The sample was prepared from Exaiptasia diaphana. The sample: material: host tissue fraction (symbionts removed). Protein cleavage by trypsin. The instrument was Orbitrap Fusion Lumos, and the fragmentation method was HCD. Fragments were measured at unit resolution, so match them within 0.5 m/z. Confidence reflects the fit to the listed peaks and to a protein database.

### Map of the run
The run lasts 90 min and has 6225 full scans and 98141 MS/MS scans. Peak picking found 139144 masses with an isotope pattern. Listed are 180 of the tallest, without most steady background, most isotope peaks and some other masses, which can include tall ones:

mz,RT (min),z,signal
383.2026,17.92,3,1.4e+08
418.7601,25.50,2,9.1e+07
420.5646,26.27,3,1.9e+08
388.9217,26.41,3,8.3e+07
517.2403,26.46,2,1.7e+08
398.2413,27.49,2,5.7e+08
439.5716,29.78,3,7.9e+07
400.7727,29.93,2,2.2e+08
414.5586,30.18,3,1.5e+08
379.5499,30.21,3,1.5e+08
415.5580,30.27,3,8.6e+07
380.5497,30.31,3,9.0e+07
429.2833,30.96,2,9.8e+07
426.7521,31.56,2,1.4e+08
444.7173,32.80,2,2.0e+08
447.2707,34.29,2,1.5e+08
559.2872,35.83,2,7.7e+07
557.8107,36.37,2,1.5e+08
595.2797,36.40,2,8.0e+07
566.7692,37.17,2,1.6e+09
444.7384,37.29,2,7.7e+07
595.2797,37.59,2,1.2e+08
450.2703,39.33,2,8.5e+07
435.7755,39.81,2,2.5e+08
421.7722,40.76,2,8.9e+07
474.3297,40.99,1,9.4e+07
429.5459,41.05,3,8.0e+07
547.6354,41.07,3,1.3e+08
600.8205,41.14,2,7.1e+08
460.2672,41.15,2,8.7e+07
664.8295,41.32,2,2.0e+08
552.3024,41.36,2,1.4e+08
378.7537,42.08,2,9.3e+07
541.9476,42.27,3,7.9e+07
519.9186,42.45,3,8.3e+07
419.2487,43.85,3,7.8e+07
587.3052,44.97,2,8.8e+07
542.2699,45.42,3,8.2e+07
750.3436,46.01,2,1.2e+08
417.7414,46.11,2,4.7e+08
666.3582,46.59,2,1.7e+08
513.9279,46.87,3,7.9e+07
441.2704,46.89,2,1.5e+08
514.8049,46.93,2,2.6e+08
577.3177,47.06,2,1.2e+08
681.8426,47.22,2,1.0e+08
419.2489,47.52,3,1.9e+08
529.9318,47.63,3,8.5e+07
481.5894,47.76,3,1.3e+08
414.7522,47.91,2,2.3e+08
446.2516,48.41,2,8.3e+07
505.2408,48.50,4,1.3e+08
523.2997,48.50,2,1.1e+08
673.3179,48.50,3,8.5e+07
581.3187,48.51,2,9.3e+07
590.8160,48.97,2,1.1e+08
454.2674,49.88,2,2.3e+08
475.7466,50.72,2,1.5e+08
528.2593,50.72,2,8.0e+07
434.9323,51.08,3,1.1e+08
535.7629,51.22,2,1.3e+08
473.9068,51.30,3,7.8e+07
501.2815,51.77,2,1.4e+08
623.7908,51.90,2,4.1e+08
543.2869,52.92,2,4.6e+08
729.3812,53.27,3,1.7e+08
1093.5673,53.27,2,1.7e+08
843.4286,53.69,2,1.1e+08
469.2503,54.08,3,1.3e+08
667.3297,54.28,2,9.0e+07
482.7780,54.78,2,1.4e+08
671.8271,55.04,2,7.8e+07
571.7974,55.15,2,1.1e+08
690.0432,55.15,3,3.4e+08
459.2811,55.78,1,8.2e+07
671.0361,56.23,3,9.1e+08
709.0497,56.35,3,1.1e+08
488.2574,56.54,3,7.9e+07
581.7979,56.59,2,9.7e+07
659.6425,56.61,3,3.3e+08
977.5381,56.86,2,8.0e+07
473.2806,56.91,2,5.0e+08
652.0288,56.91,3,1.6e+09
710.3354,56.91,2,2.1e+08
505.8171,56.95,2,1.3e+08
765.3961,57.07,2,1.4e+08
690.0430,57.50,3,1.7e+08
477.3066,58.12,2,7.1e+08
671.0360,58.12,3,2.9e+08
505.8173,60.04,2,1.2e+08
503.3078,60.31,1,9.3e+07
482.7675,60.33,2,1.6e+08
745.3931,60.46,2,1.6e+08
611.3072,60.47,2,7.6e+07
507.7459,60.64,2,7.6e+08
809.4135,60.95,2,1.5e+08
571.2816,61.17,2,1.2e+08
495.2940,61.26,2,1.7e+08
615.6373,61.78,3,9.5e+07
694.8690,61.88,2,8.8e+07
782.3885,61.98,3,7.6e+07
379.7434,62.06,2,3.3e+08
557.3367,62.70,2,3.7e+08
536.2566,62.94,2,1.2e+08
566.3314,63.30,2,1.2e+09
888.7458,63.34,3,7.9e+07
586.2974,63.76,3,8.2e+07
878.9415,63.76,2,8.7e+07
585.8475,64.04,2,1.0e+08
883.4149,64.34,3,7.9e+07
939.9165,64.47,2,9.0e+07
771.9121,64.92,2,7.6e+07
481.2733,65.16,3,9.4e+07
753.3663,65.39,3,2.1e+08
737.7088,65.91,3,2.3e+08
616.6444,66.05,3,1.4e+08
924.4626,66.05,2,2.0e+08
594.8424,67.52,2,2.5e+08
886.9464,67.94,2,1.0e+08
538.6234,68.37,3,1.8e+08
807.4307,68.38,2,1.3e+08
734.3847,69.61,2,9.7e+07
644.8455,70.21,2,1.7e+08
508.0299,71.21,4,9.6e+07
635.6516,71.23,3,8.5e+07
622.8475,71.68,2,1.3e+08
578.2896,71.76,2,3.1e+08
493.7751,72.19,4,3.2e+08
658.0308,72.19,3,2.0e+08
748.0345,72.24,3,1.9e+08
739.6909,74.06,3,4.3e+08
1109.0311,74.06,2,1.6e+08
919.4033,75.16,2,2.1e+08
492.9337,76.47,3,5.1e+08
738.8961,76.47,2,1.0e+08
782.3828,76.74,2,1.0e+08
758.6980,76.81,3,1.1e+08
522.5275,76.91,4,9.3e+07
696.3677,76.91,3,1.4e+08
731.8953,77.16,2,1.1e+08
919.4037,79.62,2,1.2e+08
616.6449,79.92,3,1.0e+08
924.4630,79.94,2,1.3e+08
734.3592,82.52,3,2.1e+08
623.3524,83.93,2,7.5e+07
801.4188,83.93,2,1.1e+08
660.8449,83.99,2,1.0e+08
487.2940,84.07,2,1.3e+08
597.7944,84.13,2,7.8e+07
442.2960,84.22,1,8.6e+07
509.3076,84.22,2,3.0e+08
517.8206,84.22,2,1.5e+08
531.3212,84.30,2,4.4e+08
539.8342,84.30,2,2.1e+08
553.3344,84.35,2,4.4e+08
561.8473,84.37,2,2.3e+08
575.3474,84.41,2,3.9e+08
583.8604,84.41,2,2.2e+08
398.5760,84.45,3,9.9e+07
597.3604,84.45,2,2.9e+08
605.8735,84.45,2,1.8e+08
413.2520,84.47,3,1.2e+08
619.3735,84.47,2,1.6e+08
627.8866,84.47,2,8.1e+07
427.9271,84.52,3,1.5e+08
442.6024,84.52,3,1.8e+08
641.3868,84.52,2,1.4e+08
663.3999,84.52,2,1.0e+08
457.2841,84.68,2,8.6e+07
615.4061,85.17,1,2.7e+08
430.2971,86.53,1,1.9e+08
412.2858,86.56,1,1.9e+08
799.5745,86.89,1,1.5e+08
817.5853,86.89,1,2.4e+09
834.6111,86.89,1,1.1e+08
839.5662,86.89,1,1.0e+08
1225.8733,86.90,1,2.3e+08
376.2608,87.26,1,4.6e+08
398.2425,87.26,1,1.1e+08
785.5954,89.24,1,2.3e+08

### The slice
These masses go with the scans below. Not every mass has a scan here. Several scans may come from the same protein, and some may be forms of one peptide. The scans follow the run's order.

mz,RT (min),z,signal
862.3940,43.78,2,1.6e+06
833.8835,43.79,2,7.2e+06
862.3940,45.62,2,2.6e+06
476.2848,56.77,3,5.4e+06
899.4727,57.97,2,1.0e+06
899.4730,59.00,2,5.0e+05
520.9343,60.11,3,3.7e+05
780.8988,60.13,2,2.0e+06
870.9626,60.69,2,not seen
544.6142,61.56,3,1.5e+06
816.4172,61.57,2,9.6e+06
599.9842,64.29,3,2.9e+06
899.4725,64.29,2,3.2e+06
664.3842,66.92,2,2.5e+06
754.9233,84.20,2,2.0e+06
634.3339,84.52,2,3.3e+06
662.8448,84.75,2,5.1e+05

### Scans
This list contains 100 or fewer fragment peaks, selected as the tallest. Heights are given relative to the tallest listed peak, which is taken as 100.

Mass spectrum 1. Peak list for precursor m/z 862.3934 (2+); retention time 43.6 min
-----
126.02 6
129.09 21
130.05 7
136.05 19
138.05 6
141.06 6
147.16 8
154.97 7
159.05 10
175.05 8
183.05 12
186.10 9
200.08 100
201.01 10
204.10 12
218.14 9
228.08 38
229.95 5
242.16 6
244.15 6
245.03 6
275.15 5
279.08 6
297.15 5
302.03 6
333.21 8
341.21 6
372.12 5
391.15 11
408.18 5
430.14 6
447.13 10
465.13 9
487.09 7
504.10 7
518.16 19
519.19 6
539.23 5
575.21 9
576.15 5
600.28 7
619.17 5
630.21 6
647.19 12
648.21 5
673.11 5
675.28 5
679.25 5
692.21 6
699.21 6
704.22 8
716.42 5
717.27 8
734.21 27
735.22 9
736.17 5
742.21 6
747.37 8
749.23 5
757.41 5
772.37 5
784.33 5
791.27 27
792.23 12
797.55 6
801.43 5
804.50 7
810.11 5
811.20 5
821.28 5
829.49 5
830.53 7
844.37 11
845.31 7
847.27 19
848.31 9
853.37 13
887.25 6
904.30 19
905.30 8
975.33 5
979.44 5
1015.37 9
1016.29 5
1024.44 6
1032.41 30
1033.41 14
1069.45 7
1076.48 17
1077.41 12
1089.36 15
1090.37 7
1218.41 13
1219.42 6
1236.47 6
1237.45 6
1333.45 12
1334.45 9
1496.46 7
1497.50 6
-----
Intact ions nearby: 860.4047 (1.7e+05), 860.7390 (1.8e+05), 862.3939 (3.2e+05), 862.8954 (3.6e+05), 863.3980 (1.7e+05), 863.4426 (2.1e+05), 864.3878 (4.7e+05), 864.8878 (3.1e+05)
Suggested sequence: NIYDE(+57.02)GQISEANDAK (prob. 65%); else NIYD(+57.02)EGQISEANDAK (prob. 10%); else none of these (prob. 25%)
The doubt is over which residue is modified.
Ions assigned (best match): 147.16 y1+ | 218.14 y2+ | 333.21 y3+ | 447.13 y4+ | 518.16 y5+ | 647.19 y6+ | 734.21 y7+ | 847.27 y8+ | 975.33 y9+ | 1032.41 y10+ | 1218.41 y11+ | 1333.45 y12+ | 228.08 b2+ | 391.15 b3+ | 692.21 b5+ | 749.23 b6+ | 1077.41 b9+ | 129.09 y1-H2O+ | 430.14 y4-NH3+ | 630.21 y6-NH3+ | 717.27 y7-NH3+ | 1015.37 y10-NH3+ | 675.28 b5-NH3+ | 200.08 a2+ | 853.37 precursor-H2O++ | 136.05 imm(Y) | 519.19 y5+ 13C | 648.21 y6+ 13C | 735.22 y7+ 13C | 848.31 y8+ 13C | 1016.29 y10-NH3+ 13C | 1033.41 y10+ 13C | 1219.42 y11+ 13C | 1334.45 y12+ 13C

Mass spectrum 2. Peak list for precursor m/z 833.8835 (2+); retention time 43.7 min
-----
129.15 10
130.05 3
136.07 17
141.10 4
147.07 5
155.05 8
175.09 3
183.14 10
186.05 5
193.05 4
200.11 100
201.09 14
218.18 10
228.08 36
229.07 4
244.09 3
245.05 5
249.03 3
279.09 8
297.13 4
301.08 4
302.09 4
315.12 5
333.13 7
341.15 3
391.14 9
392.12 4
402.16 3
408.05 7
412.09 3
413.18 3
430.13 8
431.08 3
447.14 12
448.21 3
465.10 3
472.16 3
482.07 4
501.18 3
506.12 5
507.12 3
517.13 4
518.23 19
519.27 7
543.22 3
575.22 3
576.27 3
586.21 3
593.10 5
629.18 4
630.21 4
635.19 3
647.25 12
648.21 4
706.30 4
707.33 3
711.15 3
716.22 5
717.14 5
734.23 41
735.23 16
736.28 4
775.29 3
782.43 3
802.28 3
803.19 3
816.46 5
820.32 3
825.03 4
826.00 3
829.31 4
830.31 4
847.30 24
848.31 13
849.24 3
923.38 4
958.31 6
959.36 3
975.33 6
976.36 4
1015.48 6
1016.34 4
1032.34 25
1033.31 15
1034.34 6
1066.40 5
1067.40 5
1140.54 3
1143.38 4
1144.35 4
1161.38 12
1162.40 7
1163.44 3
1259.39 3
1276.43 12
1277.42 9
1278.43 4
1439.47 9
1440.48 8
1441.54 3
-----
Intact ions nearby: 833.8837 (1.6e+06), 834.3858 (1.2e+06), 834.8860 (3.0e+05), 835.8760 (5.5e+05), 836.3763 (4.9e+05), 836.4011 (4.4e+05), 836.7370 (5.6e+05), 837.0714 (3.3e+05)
Suggested sequence: NIYDEGQISEANDAK (prob. 99%)
Ions assigned: 147.07 y1+ | 218.18 y2+ | 333.13 y3+ | 447.14 y4+ | 518.23 y5+ | 647.25 y6+ | 734.23 y7+ | 847.30 y8+ | 975.33 y9+ | 1032.34 y10+ | 1161.38 y11+ | 1276.43 y12+ | 1439.47 y13+ | 228.08 b2+ | 391.14 b3+ | 506.12 b4+ | 635.19 b5+ | 820.32 b7+ | 129.15 y1-H2O+ | 315.12 y3-H2O+ | 430.13 y4-NH3+ | 501.18 y5-NH3+ | 629.18 y6-H2O+ | 716.22 y7-H2O+ | 829.31 y8-H2O+ | 1015.48 y10-NH3+ | 1143.38 y11-H2O+ | 802.28 b7-H2O+ | 200.11 a2+ | 136.07 imm(Y) | 431.08 y4-NH3+ 13C | 448.21 y4+ 13C | 519.27 y5+ 13C | 648.21 y6+ 13C | 735.23 y7+ 13C | 848.31 y8+ 13C | 976.36 y9+ 13C | 1016.34 y10-NH3+ 13C | 1033.31 y10+ 13C | 1162.40 y11+ 13C | 1277.42 y12+ 13C | 1440.48 y13+ 13C

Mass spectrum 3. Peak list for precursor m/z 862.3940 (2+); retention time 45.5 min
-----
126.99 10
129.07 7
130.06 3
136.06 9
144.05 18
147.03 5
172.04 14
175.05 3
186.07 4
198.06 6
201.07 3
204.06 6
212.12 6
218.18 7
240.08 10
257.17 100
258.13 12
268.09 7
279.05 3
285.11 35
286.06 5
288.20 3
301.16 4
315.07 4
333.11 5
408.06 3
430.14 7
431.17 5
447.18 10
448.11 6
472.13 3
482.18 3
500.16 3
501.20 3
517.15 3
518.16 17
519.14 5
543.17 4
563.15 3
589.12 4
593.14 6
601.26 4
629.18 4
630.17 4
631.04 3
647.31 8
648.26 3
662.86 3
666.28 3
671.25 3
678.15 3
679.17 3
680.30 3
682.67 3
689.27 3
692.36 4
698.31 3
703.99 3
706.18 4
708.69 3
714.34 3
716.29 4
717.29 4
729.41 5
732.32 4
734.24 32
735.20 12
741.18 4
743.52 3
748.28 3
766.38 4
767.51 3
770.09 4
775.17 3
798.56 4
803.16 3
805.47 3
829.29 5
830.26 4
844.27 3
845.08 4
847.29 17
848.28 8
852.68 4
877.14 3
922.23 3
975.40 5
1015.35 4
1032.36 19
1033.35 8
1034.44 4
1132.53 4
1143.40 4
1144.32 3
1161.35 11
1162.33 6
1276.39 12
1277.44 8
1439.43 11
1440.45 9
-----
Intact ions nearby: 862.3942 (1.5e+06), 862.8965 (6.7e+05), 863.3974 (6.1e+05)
Compared with scan 2, the neutral mass is about 57.02 Da heavier. The peaks in common include scan 2's y6+, y7+, y8+, y9+, y10+, y11+, y12+ and y13+. Shifted by that mass: scan 2's b2+ to 285.11, b4+ to 563.15.
Suggested sequence: (+57.02)-NIYDEGQISEANDAK (prob. 70%); else none of these (prob. 30%)
Ions assigned: 147.03 y1+ | 218.18 y2+ | 333.11 y3+ | 447.18 y4+ | 518.16 y5+ | 647.31 y6+ | 734.24 y7+ | 847.29 y8+ | 975.40 y9+ | 1032.36 y10+ | 1161.35 y11+ | 1276.39 y12+ | 1439.43 y13+ | 172.04 b1+ | 285.11 b2+ | 563.15 b4+ | 129.07 y1-H2O+ | 201.07 y2-NH3+ | 315.07 y3-H2O+ | 500.16 y5-H2O+ | 501.20 y5-NH3+ | 629.18 y6-H2O+ | 716.29 y7-H2O+ | 717.29 y7-NH3+ | 829.29 y8-H2O+ | 1015.35 y10-NH3+ | 1143.40 y11-H2O+ | 268.09 b2-NH3+ | 732.32 b6-NH3+ | 144.05 a1+ | 257.17 a2+ | 136.06 imm(Y) | 519.14 y5+ 13C | 648.26 y6+ 13C | 735.20 y7+ 13C | 848.28 y8+ 13C | 1033.35 y10+ 13C | 1162.33 y11+ 13C | 1440.45 y13+ 13C

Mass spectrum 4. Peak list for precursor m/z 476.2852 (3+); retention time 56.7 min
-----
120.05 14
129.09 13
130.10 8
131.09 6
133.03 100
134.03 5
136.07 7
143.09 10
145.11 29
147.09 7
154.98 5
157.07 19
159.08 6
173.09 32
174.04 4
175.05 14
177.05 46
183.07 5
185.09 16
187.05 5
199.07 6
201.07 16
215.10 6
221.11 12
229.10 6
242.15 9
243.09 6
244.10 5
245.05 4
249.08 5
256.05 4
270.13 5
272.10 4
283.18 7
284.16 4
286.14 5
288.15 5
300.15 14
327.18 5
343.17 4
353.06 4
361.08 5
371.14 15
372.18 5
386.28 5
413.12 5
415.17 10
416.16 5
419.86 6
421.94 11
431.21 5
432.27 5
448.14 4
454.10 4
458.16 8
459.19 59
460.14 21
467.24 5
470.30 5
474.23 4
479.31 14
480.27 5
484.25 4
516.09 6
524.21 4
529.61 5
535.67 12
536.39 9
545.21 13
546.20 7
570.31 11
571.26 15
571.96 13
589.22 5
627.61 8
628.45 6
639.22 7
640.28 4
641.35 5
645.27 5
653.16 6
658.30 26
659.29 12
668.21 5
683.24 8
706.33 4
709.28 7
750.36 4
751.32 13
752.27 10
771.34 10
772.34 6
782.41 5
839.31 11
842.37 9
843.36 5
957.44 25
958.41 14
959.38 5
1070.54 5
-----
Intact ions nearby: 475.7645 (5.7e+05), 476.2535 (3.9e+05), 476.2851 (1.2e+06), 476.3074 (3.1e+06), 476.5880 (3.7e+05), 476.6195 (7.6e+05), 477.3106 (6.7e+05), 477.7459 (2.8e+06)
Suggested sequence: TAIAIDAIINQKR (prob. 99%)
Ions assigned: 175.05 y1+ | 431.21 y3+ | 545.21 y4+ | 658.30 y5+ | 771.34 y6+ | 386.28 y6++ | 842.37 y7+ | 421.94 y7++ | 957.44 y8+ | 479.31 y8++ | 1070.54 y9+ | 535.67 y9++ | 571.26 y10++ | 173.09 b2+ | 157.07 y1-H2O+ | 154.98 b2-H2O+ | 751.32 b8-H2O+ | 145.11 a2+ | 659.29 y5+ 13C | 772.34 y6+ 13C | 843.36 y7+ 13C | 958.41 y8+ 13C

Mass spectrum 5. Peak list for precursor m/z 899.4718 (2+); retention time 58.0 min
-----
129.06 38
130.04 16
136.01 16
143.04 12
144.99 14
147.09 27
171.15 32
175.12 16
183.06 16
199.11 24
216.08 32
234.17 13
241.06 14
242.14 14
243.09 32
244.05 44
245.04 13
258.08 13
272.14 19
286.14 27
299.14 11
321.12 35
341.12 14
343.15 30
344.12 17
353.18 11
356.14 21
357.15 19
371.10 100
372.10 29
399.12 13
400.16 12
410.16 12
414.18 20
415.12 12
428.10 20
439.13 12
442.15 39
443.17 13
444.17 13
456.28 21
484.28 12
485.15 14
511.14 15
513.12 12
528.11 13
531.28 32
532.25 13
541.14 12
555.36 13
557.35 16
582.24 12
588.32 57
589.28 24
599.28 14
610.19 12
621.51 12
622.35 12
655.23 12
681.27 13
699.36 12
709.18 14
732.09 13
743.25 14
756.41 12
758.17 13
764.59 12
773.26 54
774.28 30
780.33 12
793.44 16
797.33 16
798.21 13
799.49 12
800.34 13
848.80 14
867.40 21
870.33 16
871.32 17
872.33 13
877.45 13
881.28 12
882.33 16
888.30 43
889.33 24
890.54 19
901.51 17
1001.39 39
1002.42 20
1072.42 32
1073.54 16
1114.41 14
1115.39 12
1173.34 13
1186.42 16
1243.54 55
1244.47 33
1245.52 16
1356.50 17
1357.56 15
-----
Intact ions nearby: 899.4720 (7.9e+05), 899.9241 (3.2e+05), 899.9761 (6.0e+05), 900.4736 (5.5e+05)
Suggested sequence: VVD(+57.02)ALGNAIDGQGPISSK (prob. 75%); else none of these (prob. 25%)
Ions assigned: 147.09 y1+ | 234.17 y2+ | 321.12 y3+ | 531.28 y5+ | 588.32 y6+ | 773.26 y8+ | 888.30 y9+ | 1001.39 y10+ | 1072.42 y11+ | 1186.42 y12+ | 1243.54 y13+ | 622.35 y13++ | 1356.50 y14+ | 800.34 y16++ | 199.11 b2+ | 371.10 b3+ | 442.15 b4+ | 555.36 b5+ | 797.33 b8+ | 129.06 y1-H2O+ | 216.08 y2-H2O+ | 353.18 b3-H2O+ | 709.18 b7-NH3+ | 780.33 b8-NH3+ | 171.15 a2+ | 343.15 a3+ | 414.18 a4+ | 372.10 b3+ 13C | 443.17 b4+ 13C | 532.25 y5+ 13C | 589.28 y6+ 13C | 774.28 y8+ 13C | 889.33 y9+ 13C | 1002.42 y10+ 13C | 1073.54 y11+ 13C | 1244.47 y13+ 13C | 1357.56 y14+ 13C

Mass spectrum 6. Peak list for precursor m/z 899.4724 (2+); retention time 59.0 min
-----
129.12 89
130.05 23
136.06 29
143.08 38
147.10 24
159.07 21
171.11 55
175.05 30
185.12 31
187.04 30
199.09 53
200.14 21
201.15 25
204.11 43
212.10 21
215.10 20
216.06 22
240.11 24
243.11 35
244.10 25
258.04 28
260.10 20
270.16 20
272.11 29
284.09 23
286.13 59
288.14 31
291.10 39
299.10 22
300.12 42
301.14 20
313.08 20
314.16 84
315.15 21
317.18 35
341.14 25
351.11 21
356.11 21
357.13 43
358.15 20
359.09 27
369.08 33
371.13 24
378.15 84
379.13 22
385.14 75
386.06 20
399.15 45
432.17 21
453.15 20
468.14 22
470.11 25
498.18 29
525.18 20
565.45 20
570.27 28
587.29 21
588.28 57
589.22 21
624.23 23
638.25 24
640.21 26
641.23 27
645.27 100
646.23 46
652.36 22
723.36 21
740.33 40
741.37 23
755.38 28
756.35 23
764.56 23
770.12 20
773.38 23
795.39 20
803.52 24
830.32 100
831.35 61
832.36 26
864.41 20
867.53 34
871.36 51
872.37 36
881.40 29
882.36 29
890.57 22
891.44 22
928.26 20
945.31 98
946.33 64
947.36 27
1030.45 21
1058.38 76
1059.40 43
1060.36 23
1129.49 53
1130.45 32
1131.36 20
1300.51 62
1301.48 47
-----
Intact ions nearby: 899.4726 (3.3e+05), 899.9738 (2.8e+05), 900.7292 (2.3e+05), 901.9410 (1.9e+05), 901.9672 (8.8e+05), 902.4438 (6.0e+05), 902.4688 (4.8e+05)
Suggested sequence: unknown

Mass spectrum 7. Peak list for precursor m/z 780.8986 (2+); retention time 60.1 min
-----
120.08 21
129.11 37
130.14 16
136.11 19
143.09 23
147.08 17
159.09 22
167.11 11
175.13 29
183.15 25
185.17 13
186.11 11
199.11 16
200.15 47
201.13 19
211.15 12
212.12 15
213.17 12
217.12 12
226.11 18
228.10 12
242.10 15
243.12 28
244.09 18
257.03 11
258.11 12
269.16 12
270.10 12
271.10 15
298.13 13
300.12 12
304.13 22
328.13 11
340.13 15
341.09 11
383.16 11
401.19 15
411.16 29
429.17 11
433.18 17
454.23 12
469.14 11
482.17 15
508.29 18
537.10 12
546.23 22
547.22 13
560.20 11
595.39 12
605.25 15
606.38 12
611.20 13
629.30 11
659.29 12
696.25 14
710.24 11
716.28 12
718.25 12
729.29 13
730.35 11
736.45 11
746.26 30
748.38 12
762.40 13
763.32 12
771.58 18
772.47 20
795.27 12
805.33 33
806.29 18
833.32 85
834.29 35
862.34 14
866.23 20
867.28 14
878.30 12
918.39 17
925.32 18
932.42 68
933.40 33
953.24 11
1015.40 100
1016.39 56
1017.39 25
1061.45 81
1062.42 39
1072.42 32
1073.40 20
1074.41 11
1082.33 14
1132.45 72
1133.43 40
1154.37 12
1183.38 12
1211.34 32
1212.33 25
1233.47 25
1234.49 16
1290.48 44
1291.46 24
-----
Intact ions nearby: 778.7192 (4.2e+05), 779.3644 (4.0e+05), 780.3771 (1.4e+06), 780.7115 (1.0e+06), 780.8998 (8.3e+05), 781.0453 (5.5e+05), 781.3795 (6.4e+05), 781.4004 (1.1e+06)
Suggested sequence: AAGAGTAEVSSILEER (prob. 99%)
Ions assigned: 175.13 y1+ | 304.13 y2+ | 433.18 y3+ | 546.23 y4+ | 659.29 y5+ | 746.26 y6+ | 833.32 y7+ | 932.42 y8+ | 1061.45 y9+ | 1132.45 y10+ | 1233.47 y11+ | 1290.48 y12+ | 143.09 b2+ | 200.15 b3+ | 271.10 b4+ | 328.13 b5+ | 429.17 b6+ | 1015.40 b12+ | 729.29 y6-NH3+ | 411.16 b6-H2O+ | 482.17 b7-H2O+ | 611.20 b8-H2O+ | 710.24 b9-H2O+ | 243.12 a4+ | 300.12 a5+ | 401.19 a6+ | 834.29 y7+ 13C | 933.40 y8+ 13C | 1016.39 b12+ 13C | 1062.42 y9+ 13C | 1133.43 y10+ 13C | 1234.49 y11+ 13C | 1291.46 y12+ 13C

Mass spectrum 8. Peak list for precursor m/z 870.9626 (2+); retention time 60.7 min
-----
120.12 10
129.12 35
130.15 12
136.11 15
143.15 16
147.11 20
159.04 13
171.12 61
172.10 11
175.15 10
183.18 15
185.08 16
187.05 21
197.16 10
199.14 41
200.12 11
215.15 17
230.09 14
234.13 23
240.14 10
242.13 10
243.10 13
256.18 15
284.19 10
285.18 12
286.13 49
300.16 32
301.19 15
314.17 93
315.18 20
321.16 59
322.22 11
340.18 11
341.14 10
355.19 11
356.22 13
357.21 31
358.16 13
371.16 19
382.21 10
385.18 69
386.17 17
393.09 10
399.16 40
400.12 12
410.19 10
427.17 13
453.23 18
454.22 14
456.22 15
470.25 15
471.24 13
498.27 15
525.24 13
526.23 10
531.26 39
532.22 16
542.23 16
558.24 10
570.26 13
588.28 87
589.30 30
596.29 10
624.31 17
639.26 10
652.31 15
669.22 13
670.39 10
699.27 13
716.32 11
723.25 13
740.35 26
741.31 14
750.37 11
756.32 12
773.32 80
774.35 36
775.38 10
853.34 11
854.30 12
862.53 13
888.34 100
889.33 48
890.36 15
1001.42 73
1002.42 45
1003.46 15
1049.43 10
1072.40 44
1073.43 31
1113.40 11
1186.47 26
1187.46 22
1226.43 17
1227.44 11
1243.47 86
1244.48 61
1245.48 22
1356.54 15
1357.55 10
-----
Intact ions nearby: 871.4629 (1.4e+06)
Suggested sequence: VVDALGNAIDGQGPISSK (prob. 99%)
Ions assigned: 147.11 y1+ | 234.13 y2+ | 321.16 y3+ | 531.26 y5+ | 588.28 y6+ | 716.32 y7+ | 773.32 y8+ | 888.34 y9+ | 1001.42 y10+ | 1072.40 y11+ | 1186.47 y12+ | 1243.47 y13+ | 1356.54 y14+ | 199.14 b2+ | 314.17 b3+ | 385.18 b4+ | 498.27 b5+ | 669.22 b7+ | 740.35 b8+ | 853.34 b9+ | 129.12 y1-H2O+ | 570.26 y6-H2O+ | 699.27 y7-NH3+ | 756.32 y8-NH3+ | 652.31 b7-NH3+ | 723.25 b8-NH3+ | 171.12 a2+ | 286.13 a3+ | 470.25 a5+ | 386.17 b4+ 13C | 532.22 y5+ 13C | 589.30 y6+ 13C | 741.31 b8+ 13C | 774.35 y8+ 13C | 889.33 y9+ 13C | 1002.42 y10+ 13C | 1073.43 y11+ 13C | 1187.46 y12+ 13C | 1244.48 y13+ 13C | 1357.55 y14+ 13C

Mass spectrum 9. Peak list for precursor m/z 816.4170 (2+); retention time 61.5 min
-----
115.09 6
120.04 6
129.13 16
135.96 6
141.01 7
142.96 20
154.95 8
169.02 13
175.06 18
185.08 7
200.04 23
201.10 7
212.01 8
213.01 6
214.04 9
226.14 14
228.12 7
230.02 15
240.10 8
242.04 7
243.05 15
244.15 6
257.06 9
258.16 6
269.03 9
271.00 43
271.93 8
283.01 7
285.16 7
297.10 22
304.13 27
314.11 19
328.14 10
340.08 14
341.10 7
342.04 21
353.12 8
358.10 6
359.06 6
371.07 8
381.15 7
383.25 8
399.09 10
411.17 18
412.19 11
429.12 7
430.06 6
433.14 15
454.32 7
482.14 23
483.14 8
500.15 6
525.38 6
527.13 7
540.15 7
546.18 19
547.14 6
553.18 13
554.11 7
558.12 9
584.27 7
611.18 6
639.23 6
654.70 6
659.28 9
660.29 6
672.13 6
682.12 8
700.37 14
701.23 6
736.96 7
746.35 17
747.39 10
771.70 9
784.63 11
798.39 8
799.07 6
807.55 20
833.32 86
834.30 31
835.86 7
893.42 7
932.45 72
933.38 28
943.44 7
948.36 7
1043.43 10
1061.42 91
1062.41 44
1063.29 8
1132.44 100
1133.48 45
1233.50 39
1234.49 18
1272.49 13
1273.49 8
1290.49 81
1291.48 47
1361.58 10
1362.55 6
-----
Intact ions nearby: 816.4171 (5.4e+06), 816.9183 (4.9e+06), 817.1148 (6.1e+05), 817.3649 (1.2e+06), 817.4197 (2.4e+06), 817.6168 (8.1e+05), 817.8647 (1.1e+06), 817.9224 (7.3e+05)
Against scan 7, this peptide measures about 71.04 Da heavier. The peaks in common include scan 7's y5+, y6+, y7+, y8+, y9+, y10+, y11+ and y12+. Moved by the same mass: scan 7's b3+ to 271.00 (b4+ here), b4+ to 342.04 (b5+ here), b5+ to 399.09 (b6+ here), b6+ to 500.15 (b7+ here).
Suggested sequence: AAAGAGTAEVSSILEER (prob. 99%)
Ions assigned: 175.06 y1+ | 304.13 y2+ | 433.14 y3+ | 546.18 y4+ | 659.28 y5+ | 746.35 y6+ | 833.32 y7+ | 932.45 y8+ | 1061.42 y9+ | 1132.44 y10+ | 1233.50 y11+ | 1290.49 y12+ | 1361.58 y13+ | 142.96 b2+ | 214.04 b3+ | 271.00 b4+ | 342.04 b5+ | 399.09 b6+ | 500.15 b7+ | 1043.43 y9-H2O+ | 1272.49 y12-H2O+ | 381.15 b6-H2O+ | 482.14 b7-H2O+ | 553.18 b8-H2O+ | 682.12 b9-H2O+ | 115.09 a2+ | 243.05 a4+ | 314.11 a5+ | 371.07 a6+ | 807.55 precursor-H2O++ | 483.14 b7-H2O+ 13C | 547.14 y4+ 13C | 747.39 y6+ 13C | 834.30 y7+ 13C | 933.38 y8+ 13C | 1062.41 y9+ 13C | 1133.48 y10+ 13C | 1234.49 y11+ 13C | 1291.48 y12+ 13C | 1362.55 y13+ 13C

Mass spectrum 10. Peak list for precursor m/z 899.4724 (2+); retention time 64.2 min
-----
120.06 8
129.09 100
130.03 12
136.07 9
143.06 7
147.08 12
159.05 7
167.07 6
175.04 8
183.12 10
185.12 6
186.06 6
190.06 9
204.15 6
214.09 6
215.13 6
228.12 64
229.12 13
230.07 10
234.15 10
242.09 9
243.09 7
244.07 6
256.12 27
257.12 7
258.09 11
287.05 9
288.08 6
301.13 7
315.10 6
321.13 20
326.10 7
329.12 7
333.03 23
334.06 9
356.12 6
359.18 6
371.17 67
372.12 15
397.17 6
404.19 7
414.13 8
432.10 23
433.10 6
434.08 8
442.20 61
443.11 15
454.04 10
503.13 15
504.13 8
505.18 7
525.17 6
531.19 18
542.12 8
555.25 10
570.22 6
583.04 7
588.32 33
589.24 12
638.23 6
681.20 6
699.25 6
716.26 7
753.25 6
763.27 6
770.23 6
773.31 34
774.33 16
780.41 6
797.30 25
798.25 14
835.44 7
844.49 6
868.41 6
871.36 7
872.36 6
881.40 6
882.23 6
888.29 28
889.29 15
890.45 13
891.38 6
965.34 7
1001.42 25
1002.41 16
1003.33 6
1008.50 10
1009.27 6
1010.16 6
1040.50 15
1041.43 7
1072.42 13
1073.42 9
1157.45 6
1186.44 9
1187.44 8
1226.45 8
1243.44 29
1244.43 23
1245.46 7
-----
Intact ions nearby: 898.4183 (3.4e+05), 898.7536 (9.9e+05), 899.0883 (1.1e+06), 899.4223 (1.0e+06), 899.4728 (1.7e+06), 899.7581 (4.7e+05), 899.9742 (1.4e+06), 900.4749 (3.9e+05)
Against scan 8, the neutral mass is about 57.02 Da heavier. Recurring here: that scan's y6+, y7+, y8+, y9+, y10+, y11+, y12+ and y13+. Shifted by that mass: scan 8's b2+ to 256.12, b3+ to 371.17, b4+ to 442.20, b5+ to 555.25, b8+ to 797.30.
Suggested sequence: (+57.02)-VVDALGNAIDGQGPISSK (prob. 70%); else none of these (prob. 30%)
Ions assigned: 147.08 y1+ | 234.15 y2+ | 321.13 y3+ | 434.08 y4+ | 531.19 y5+ | 588.32 y6+ | 716.26 y7+ | 773.31 y8+ | 888.29 y9+ | 1001.42 y10+ | 1072.42 y11+ | 1186.44 y12+ | 1243.44 y13+ | 256.12 b2+ | 371.17 b3+ | 442.20 b4+ | 555.25 b5+ | 797.30 b8+ | 570.22 y6-H2O+ | 699.25 y7-NH3+ | 871.36 y9-NH3+ | 1226.45 y13-NH3+ | 780.41 b8-NH3+ | 1008.50 b10-NH3+ | 129.09 a1+ | 228.12 a2+ | 414.13 a4+ | 372.12 b3+ 13C | 443.11 b4+ 13C | 589.24 y6+ 13C | 774.33 y8+ 13C | 798.25 b8+ 13C | 889.29 y9+ 13C | 1002.41 y10+ 13C | 1073.42 y11+ 13C | 1187.44 y12+ 13C | 1244.43 y13+ 13C

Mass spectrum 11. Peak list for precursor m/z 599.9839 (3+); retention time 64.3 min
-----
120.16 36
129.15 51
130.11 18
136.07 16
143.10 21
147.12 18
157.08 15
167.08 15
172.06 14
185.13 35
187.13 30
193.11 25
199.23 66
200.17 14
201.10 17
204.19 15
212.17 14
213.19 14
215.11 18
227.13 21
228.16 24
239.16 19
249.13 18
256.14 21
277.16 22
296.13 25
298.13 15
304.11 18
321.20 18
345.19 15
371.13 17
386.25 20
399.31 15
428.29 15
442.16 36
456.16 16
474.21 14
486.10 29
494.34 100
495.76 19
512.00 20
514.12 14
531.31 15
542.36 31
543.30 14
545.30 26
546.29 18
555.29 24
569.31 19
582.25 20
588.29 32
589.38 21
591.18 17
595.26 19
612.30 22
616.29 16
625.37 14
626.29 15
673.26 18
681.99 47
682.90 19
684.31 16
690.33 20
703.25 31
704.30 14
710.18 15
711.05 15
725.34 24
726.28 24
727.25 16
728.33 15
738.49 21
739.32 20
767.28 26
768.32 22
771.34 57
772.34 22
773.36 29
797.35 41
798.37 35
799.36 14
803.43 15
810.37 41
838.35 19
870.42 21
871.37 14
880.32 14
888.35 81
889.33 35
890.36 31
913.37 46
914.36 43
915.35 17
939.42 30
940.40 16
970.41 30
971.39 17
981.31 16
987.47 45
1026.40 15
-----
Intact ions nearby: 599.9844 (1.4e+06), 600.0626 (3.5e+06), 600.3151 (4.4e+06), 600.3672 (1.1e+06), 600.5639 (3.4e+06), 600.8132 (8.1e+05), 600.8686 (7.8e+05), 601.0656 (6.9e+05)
Against scan 8, the neutral mass is about 57.02 Da heavier. Shared peaks include that scan's y1+, y3+, y5+, y6+, y8+ and y9+. Moved by the same mass: scan 8's b2+ to 256.14, b3+ to 371.13, b4+ to 442.16, b5+ to 555.29, b7+ to 726.28.
Suggested sequence: (+57.02)-VVDALGNAIDGQGPISSK (prob. 80%); else VVD(+57.02)ALGNAIDGQGPISSK (prob. 5%)
The doubt is over which residue is modified.
Ions assigned (best match): 147.12 y1+ | 321.20 y3+ | 531.31 y5+ | 588.29 y6+ | 773.36 y8+ | 888.35 y9+ | 157.08 b1+ | 256.14 b2+ | 371.13 b3+ | 442.16 b4+ | 555.29 b5+ | 612.30 b6+ | 726.28 b7+ | 797.35 b8+ | 304.11 y3-NH3+ | 889.33 y9+ 13C

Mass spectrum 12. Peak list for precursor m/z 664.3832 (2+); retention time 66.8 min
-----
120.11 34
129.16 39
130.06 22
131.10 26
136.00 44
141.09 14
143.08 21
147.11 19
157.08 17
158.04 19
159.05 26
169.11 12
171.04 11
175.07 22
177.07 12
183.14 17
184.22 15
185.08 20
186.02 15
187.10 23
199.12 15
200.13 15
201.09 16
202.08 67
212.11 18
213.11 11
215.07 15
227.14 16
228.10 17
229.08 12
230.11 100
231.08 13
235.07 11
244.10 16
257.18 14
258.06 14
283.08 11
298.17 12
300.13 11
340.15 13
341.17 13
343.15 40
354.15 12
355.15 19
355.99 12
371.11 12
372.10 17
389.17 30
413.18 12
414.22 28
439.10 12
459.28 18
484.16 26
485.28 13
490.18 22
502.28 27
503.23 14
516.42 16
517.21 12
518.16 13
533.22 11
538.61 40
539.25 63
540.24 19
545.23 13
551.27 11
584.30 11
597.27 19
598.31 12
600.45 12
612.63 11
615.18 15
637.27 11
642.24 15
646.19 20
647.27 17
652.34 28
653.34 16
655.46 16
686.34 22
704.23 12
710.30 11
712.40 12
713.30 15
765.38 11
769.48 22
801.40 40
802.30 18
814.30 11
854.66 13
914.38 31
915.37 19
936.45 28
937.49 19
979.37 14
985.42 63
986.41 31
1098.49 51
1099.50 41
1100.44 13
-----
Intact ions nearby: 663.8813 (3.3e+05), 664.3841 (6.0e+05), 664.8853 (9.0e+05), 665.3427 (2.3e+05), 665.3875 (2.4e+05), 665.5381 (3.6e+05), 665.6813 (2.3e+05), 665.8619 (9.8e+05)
Suggested sequence: (+57.02)-TAIAIDAIINQK (prob. 90%)
Ions assigned: 147.11 y1+ | 389.17 y3+ | 502.28 y4+ | 686.34 y6+ | 801.40 y7+ | 914.38 y8+ | 985.42 y9+ | 1098.49 y10+ | 159.05 b1+ | 230.11 b2+ | 343.15 b3+ | 414.22 b4+ | 642.24 b6+ | 713.30 b7+ | 129.16 y1-H2O+ | 258.06 y2-NH3+ | 371.11 y3-H2O+ | 372.10 y3-NH3+ | 212.11 b2-H2O+ | 131.10 a1+ | 202.08 a2+ | 655.46 precursor-H2O++ | 802.30 y7+ 13C | 915.37 y8+ 13C | 986.41 y9+ 13C | 1099.50 y10+ 13C

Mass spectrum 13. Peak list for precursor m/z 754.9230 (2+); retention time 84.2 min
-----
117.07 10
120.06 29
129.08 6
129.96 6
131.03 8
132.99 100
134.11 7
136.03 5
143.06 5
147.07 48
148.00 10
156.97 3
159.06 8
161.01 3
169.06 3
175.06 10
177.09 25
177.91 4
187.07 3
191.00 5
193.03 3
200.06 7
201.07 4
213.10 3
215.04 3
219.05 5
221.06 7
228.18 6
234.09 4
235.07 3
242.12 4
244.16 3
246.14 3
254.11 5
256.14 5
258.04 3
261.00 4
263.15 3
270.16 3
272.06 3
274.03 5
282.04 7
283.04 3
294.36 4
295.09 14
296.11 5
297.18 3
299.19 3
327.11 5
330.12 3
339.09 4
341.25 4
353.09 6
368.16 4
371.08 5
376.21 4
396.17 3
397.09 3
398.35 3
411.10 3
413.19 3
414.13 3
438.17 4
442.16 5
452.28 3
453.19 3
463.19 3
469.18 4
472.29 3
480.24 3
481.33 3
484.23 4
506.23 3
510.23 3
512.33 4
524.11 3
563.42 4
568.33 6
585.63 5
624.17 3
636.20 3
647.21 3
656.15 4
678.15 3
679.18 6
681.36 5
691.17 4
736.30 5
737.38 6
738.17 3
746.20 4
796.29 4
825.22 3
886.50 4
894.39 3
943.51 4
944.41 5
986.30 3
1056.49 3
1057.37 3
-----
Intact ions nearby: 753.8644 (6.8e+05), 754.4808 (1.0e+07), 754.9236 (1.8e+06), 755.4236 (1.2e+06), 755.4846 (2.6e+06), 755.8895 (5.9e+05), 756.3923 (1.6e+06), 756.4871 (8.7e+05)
Suggested sequence: LKQVVIDFLSAFE (prob. 90%)
Ions assigned: 295.09 y2+ | 242.12 b2+ | 469.18 b4+ | 568.33 b5+ | 943.51 b8+ | 131.03 y1-NH3+ | 353.09 b3-NH3+ | 452.28 b4-NH3+ | 120.06 imm(F)

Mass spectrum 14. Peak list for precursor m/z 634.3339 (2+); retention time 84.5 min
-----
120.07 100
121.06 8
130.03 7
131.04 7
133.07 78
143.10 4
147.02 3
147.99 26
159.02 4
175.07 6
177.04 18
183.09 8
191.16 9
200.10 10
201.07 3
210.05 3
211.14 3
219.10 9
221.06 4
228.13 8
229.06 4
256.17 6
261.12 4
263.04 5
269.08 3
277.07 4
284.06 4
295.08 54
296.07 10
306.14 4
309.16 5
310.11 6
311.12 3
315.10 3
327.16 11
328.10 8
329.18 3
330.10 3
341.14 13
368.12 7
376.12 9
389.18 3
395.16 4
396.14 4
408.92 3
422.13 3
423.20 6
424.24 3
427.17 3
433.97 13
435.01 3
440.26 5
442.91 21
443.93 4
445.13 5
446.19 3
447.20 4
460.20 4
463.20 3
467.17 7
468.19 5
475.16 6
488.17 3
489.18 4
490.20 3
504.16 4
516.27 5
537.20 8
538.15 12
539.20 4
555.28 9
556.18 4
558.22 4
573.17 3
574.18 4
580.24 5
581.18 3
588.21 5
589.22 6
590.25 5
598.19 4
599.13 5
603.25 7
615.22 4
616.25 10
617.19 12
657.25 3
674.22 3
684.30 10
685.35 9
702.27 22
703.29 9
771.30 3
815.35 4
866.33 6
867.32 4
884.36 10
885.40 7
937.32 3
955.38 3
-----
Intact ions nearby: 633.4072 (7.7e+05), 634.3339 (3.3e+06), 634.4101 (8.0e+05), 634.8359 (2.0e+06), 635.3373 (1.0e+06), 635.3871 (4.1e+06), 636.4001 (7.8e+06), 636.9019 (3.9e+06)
Relative to scan 13, this peptide measures about 241.18 Da lighter. The peaks in common include that scan's y2+. Moved by the same mass: scan 13's b4+ to 228.13 (b2+ here), b5+ to 327.16 (b3+ here), b8+ to 702.27 (b6+ here).
Suggested sequence: QVVIDFLSAFE (prob. 99%)
Ions assigned: 147.99 y1+ | 295.08 y2+ | 228.13 b2+ | 327.16 b3+ | 440.26 b4+ | 555.28 b5+ | 702.27 b6+ | 815.35 b7+ | 130.03 y1-H2O+ | 277.07 y2-H2O+ | 210.05 b2-H2O+ | 309.16 b3-H2O+ | 310.11 b3-NH3+ | 423.20 b4-NH3+ | 684.30 b6-H2O+ | 884.36 b8-H2O+ | 200.10 a2+ | 120.07 imm(F) | 556.18 b5+ 13C | 703.29 b6+ 13C

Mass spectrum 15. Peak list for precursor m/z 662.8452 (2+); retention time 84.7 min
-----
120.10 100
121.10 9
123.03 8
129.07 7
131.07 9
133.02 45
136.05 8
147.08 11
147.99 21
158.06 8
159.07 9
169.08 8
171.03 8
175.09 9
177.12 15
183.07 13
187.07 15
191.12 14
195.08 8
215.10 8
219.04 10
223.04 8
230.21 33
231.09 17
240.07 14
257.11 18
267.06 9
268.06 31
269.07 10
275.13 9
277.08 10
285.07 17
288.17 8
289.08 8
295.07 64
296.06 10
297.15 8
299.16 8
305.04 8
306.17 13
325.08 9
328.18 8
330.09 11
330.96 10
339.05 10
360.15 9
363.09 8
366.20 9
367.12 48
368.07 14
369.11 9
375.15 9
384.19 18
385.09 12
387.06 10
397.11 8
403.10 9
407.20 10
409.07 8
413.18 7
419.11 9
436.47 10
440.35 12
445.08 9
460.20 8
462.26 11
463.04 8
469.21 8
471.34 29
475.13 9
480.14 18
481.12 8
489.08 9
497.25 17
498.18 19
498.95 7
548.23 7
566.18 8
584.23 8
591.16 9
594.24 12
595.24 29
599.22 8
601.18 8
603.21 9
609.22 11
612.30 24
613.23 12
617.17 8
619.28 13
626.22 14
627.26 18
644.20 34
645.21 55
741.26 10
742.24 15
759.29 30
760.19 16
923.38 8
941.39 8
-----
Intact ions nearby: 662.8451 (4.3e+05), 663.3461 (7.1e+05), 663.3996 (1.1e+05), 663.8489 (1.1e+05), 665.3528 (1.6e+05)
Compared with scan 14, this peptide measures about 57.02 Da heavier. Recurring here: that scan's y1+ and y2+. Moved by the same mass: scan 14's b2+ to 285.07, b3+ to 384.19, b4+ to 497.25, b5+ to 612.30, b6+ to 759.29.
Suggested sequence: (+57.02)-QVVIDFLSAFE (prob. 70%); else none of these (prob. 30%)
Ions assigned: 147.99 y1+ | 295.07 y2+ | 566.18 y5+ | 941.39 y8+ | 285.07 b2+ | 384.19 b3+ | 497.25 b4+ | 612.30 b5+ | 759.29 b6+ | 277.08 y2-H2O+ | 548.23 y5-H2O+ | 923.38 y8-H2O+ | 267.06 b2-H2O+ | 268.06 b2-NH3+ | 367.12 b3-NH3+ | 480.14 b4-NH3+ | 594.24 b5-H2O+ | 595.24 b5-NH3+ | 158.06 a1+ | 257.11 a2+ | 469.21 a4+ | 366.20 b3-H2O+ or y3+ | 120.10 imm(F) | 368.07 b3-NH3+ 13C | 613.23 b5+ 13C | 760.19 b6+ 13C

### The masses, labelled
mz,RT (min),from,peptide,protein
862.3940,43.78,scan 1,NIYDE(+57.02)GQISEANDAK (uncertain),"ATP synthase subunit alpha (A0A913X1G2), if the peptide is right"
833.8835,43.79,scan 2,NIYDEGQISEANDAK,ATP synthase subunit alpha (A0A913X1G2)
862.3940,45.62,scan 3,(+57.02)-NIYDEGQISEANDAK (uncertain),"ATP synthase subunit alpha (A0A913X1G2), if the peptide is right"
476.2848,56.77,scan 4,TAIAIDAIINQKR,ATP synthase subunit alpha (A0A913X1G2)
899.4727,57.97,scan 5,VVD(+57.02)ALGNAIDGQGPISSK (uncertain),"ATP synthase subunit alpha (A0A913X1G2), if the peptide is right"
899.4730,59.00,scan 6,unassigned,-
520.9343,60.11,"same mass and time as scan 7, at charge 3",AAGAGTAEVSSILEER,ATP synthase subunit alpha (A0A913X1G2)
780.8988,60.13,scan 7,AAGAGTAEVSSILEER,ATP synthase subunit alpha (A0A913X1G2)
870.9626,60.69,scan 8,VVDALGNAIDGQGPISSK,ATP synthase subunit alpha (A0A913X1G2)
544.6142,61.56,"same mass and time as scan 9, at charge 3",AAAGAGTAEVSSILEER,ATP synthase subunit alpha (A0A913X1G2)
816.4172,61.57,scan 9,AAAGAGTAEVSSILEER,ATP synthase subunit alpha (A0A913X1G2)
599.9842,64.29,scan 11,(+57.02)-VVDALGNAIDGQGPISSK (site uncertain),ATP synthase subunit alpha (A0A913X1G2)
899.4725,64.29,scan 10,(+57.02)-VVDALGNAIDGQGPISSK (uncertain),"ATP synthase subunit alpha (A0A913X1G2), if the peptide is right"
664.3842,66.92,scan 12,(+57.02)-TAIAIDAIINQK,ATP synthase subunit alpha (A0A913X1G2)
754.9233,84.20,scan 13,LKQVVIDFLSAFE,ATP synthase subunit alpha (A0A913X1G2)
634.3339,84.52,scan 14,QVVIDFLSAFE,ATP synthase subunit alpha (A0A913X1G2)
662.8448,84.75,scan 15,(+57.02)-QVVIDFLSAFE (uncertain),"ATP synthase subunit alpha (A0A913X1G2), if the peptide is right"

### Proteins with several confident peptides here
- Scans 2, 4, 7, 8, 9, 11, 12, 13 and 14: 8 peptides of ATP synthase subunit alpha (A0A913X1G2). These scans cover residues 44-60, 152-169, 221-233 and 527-554 of its 554 residues. Scans 1, 3, 5, 10 and 15 may belong here too.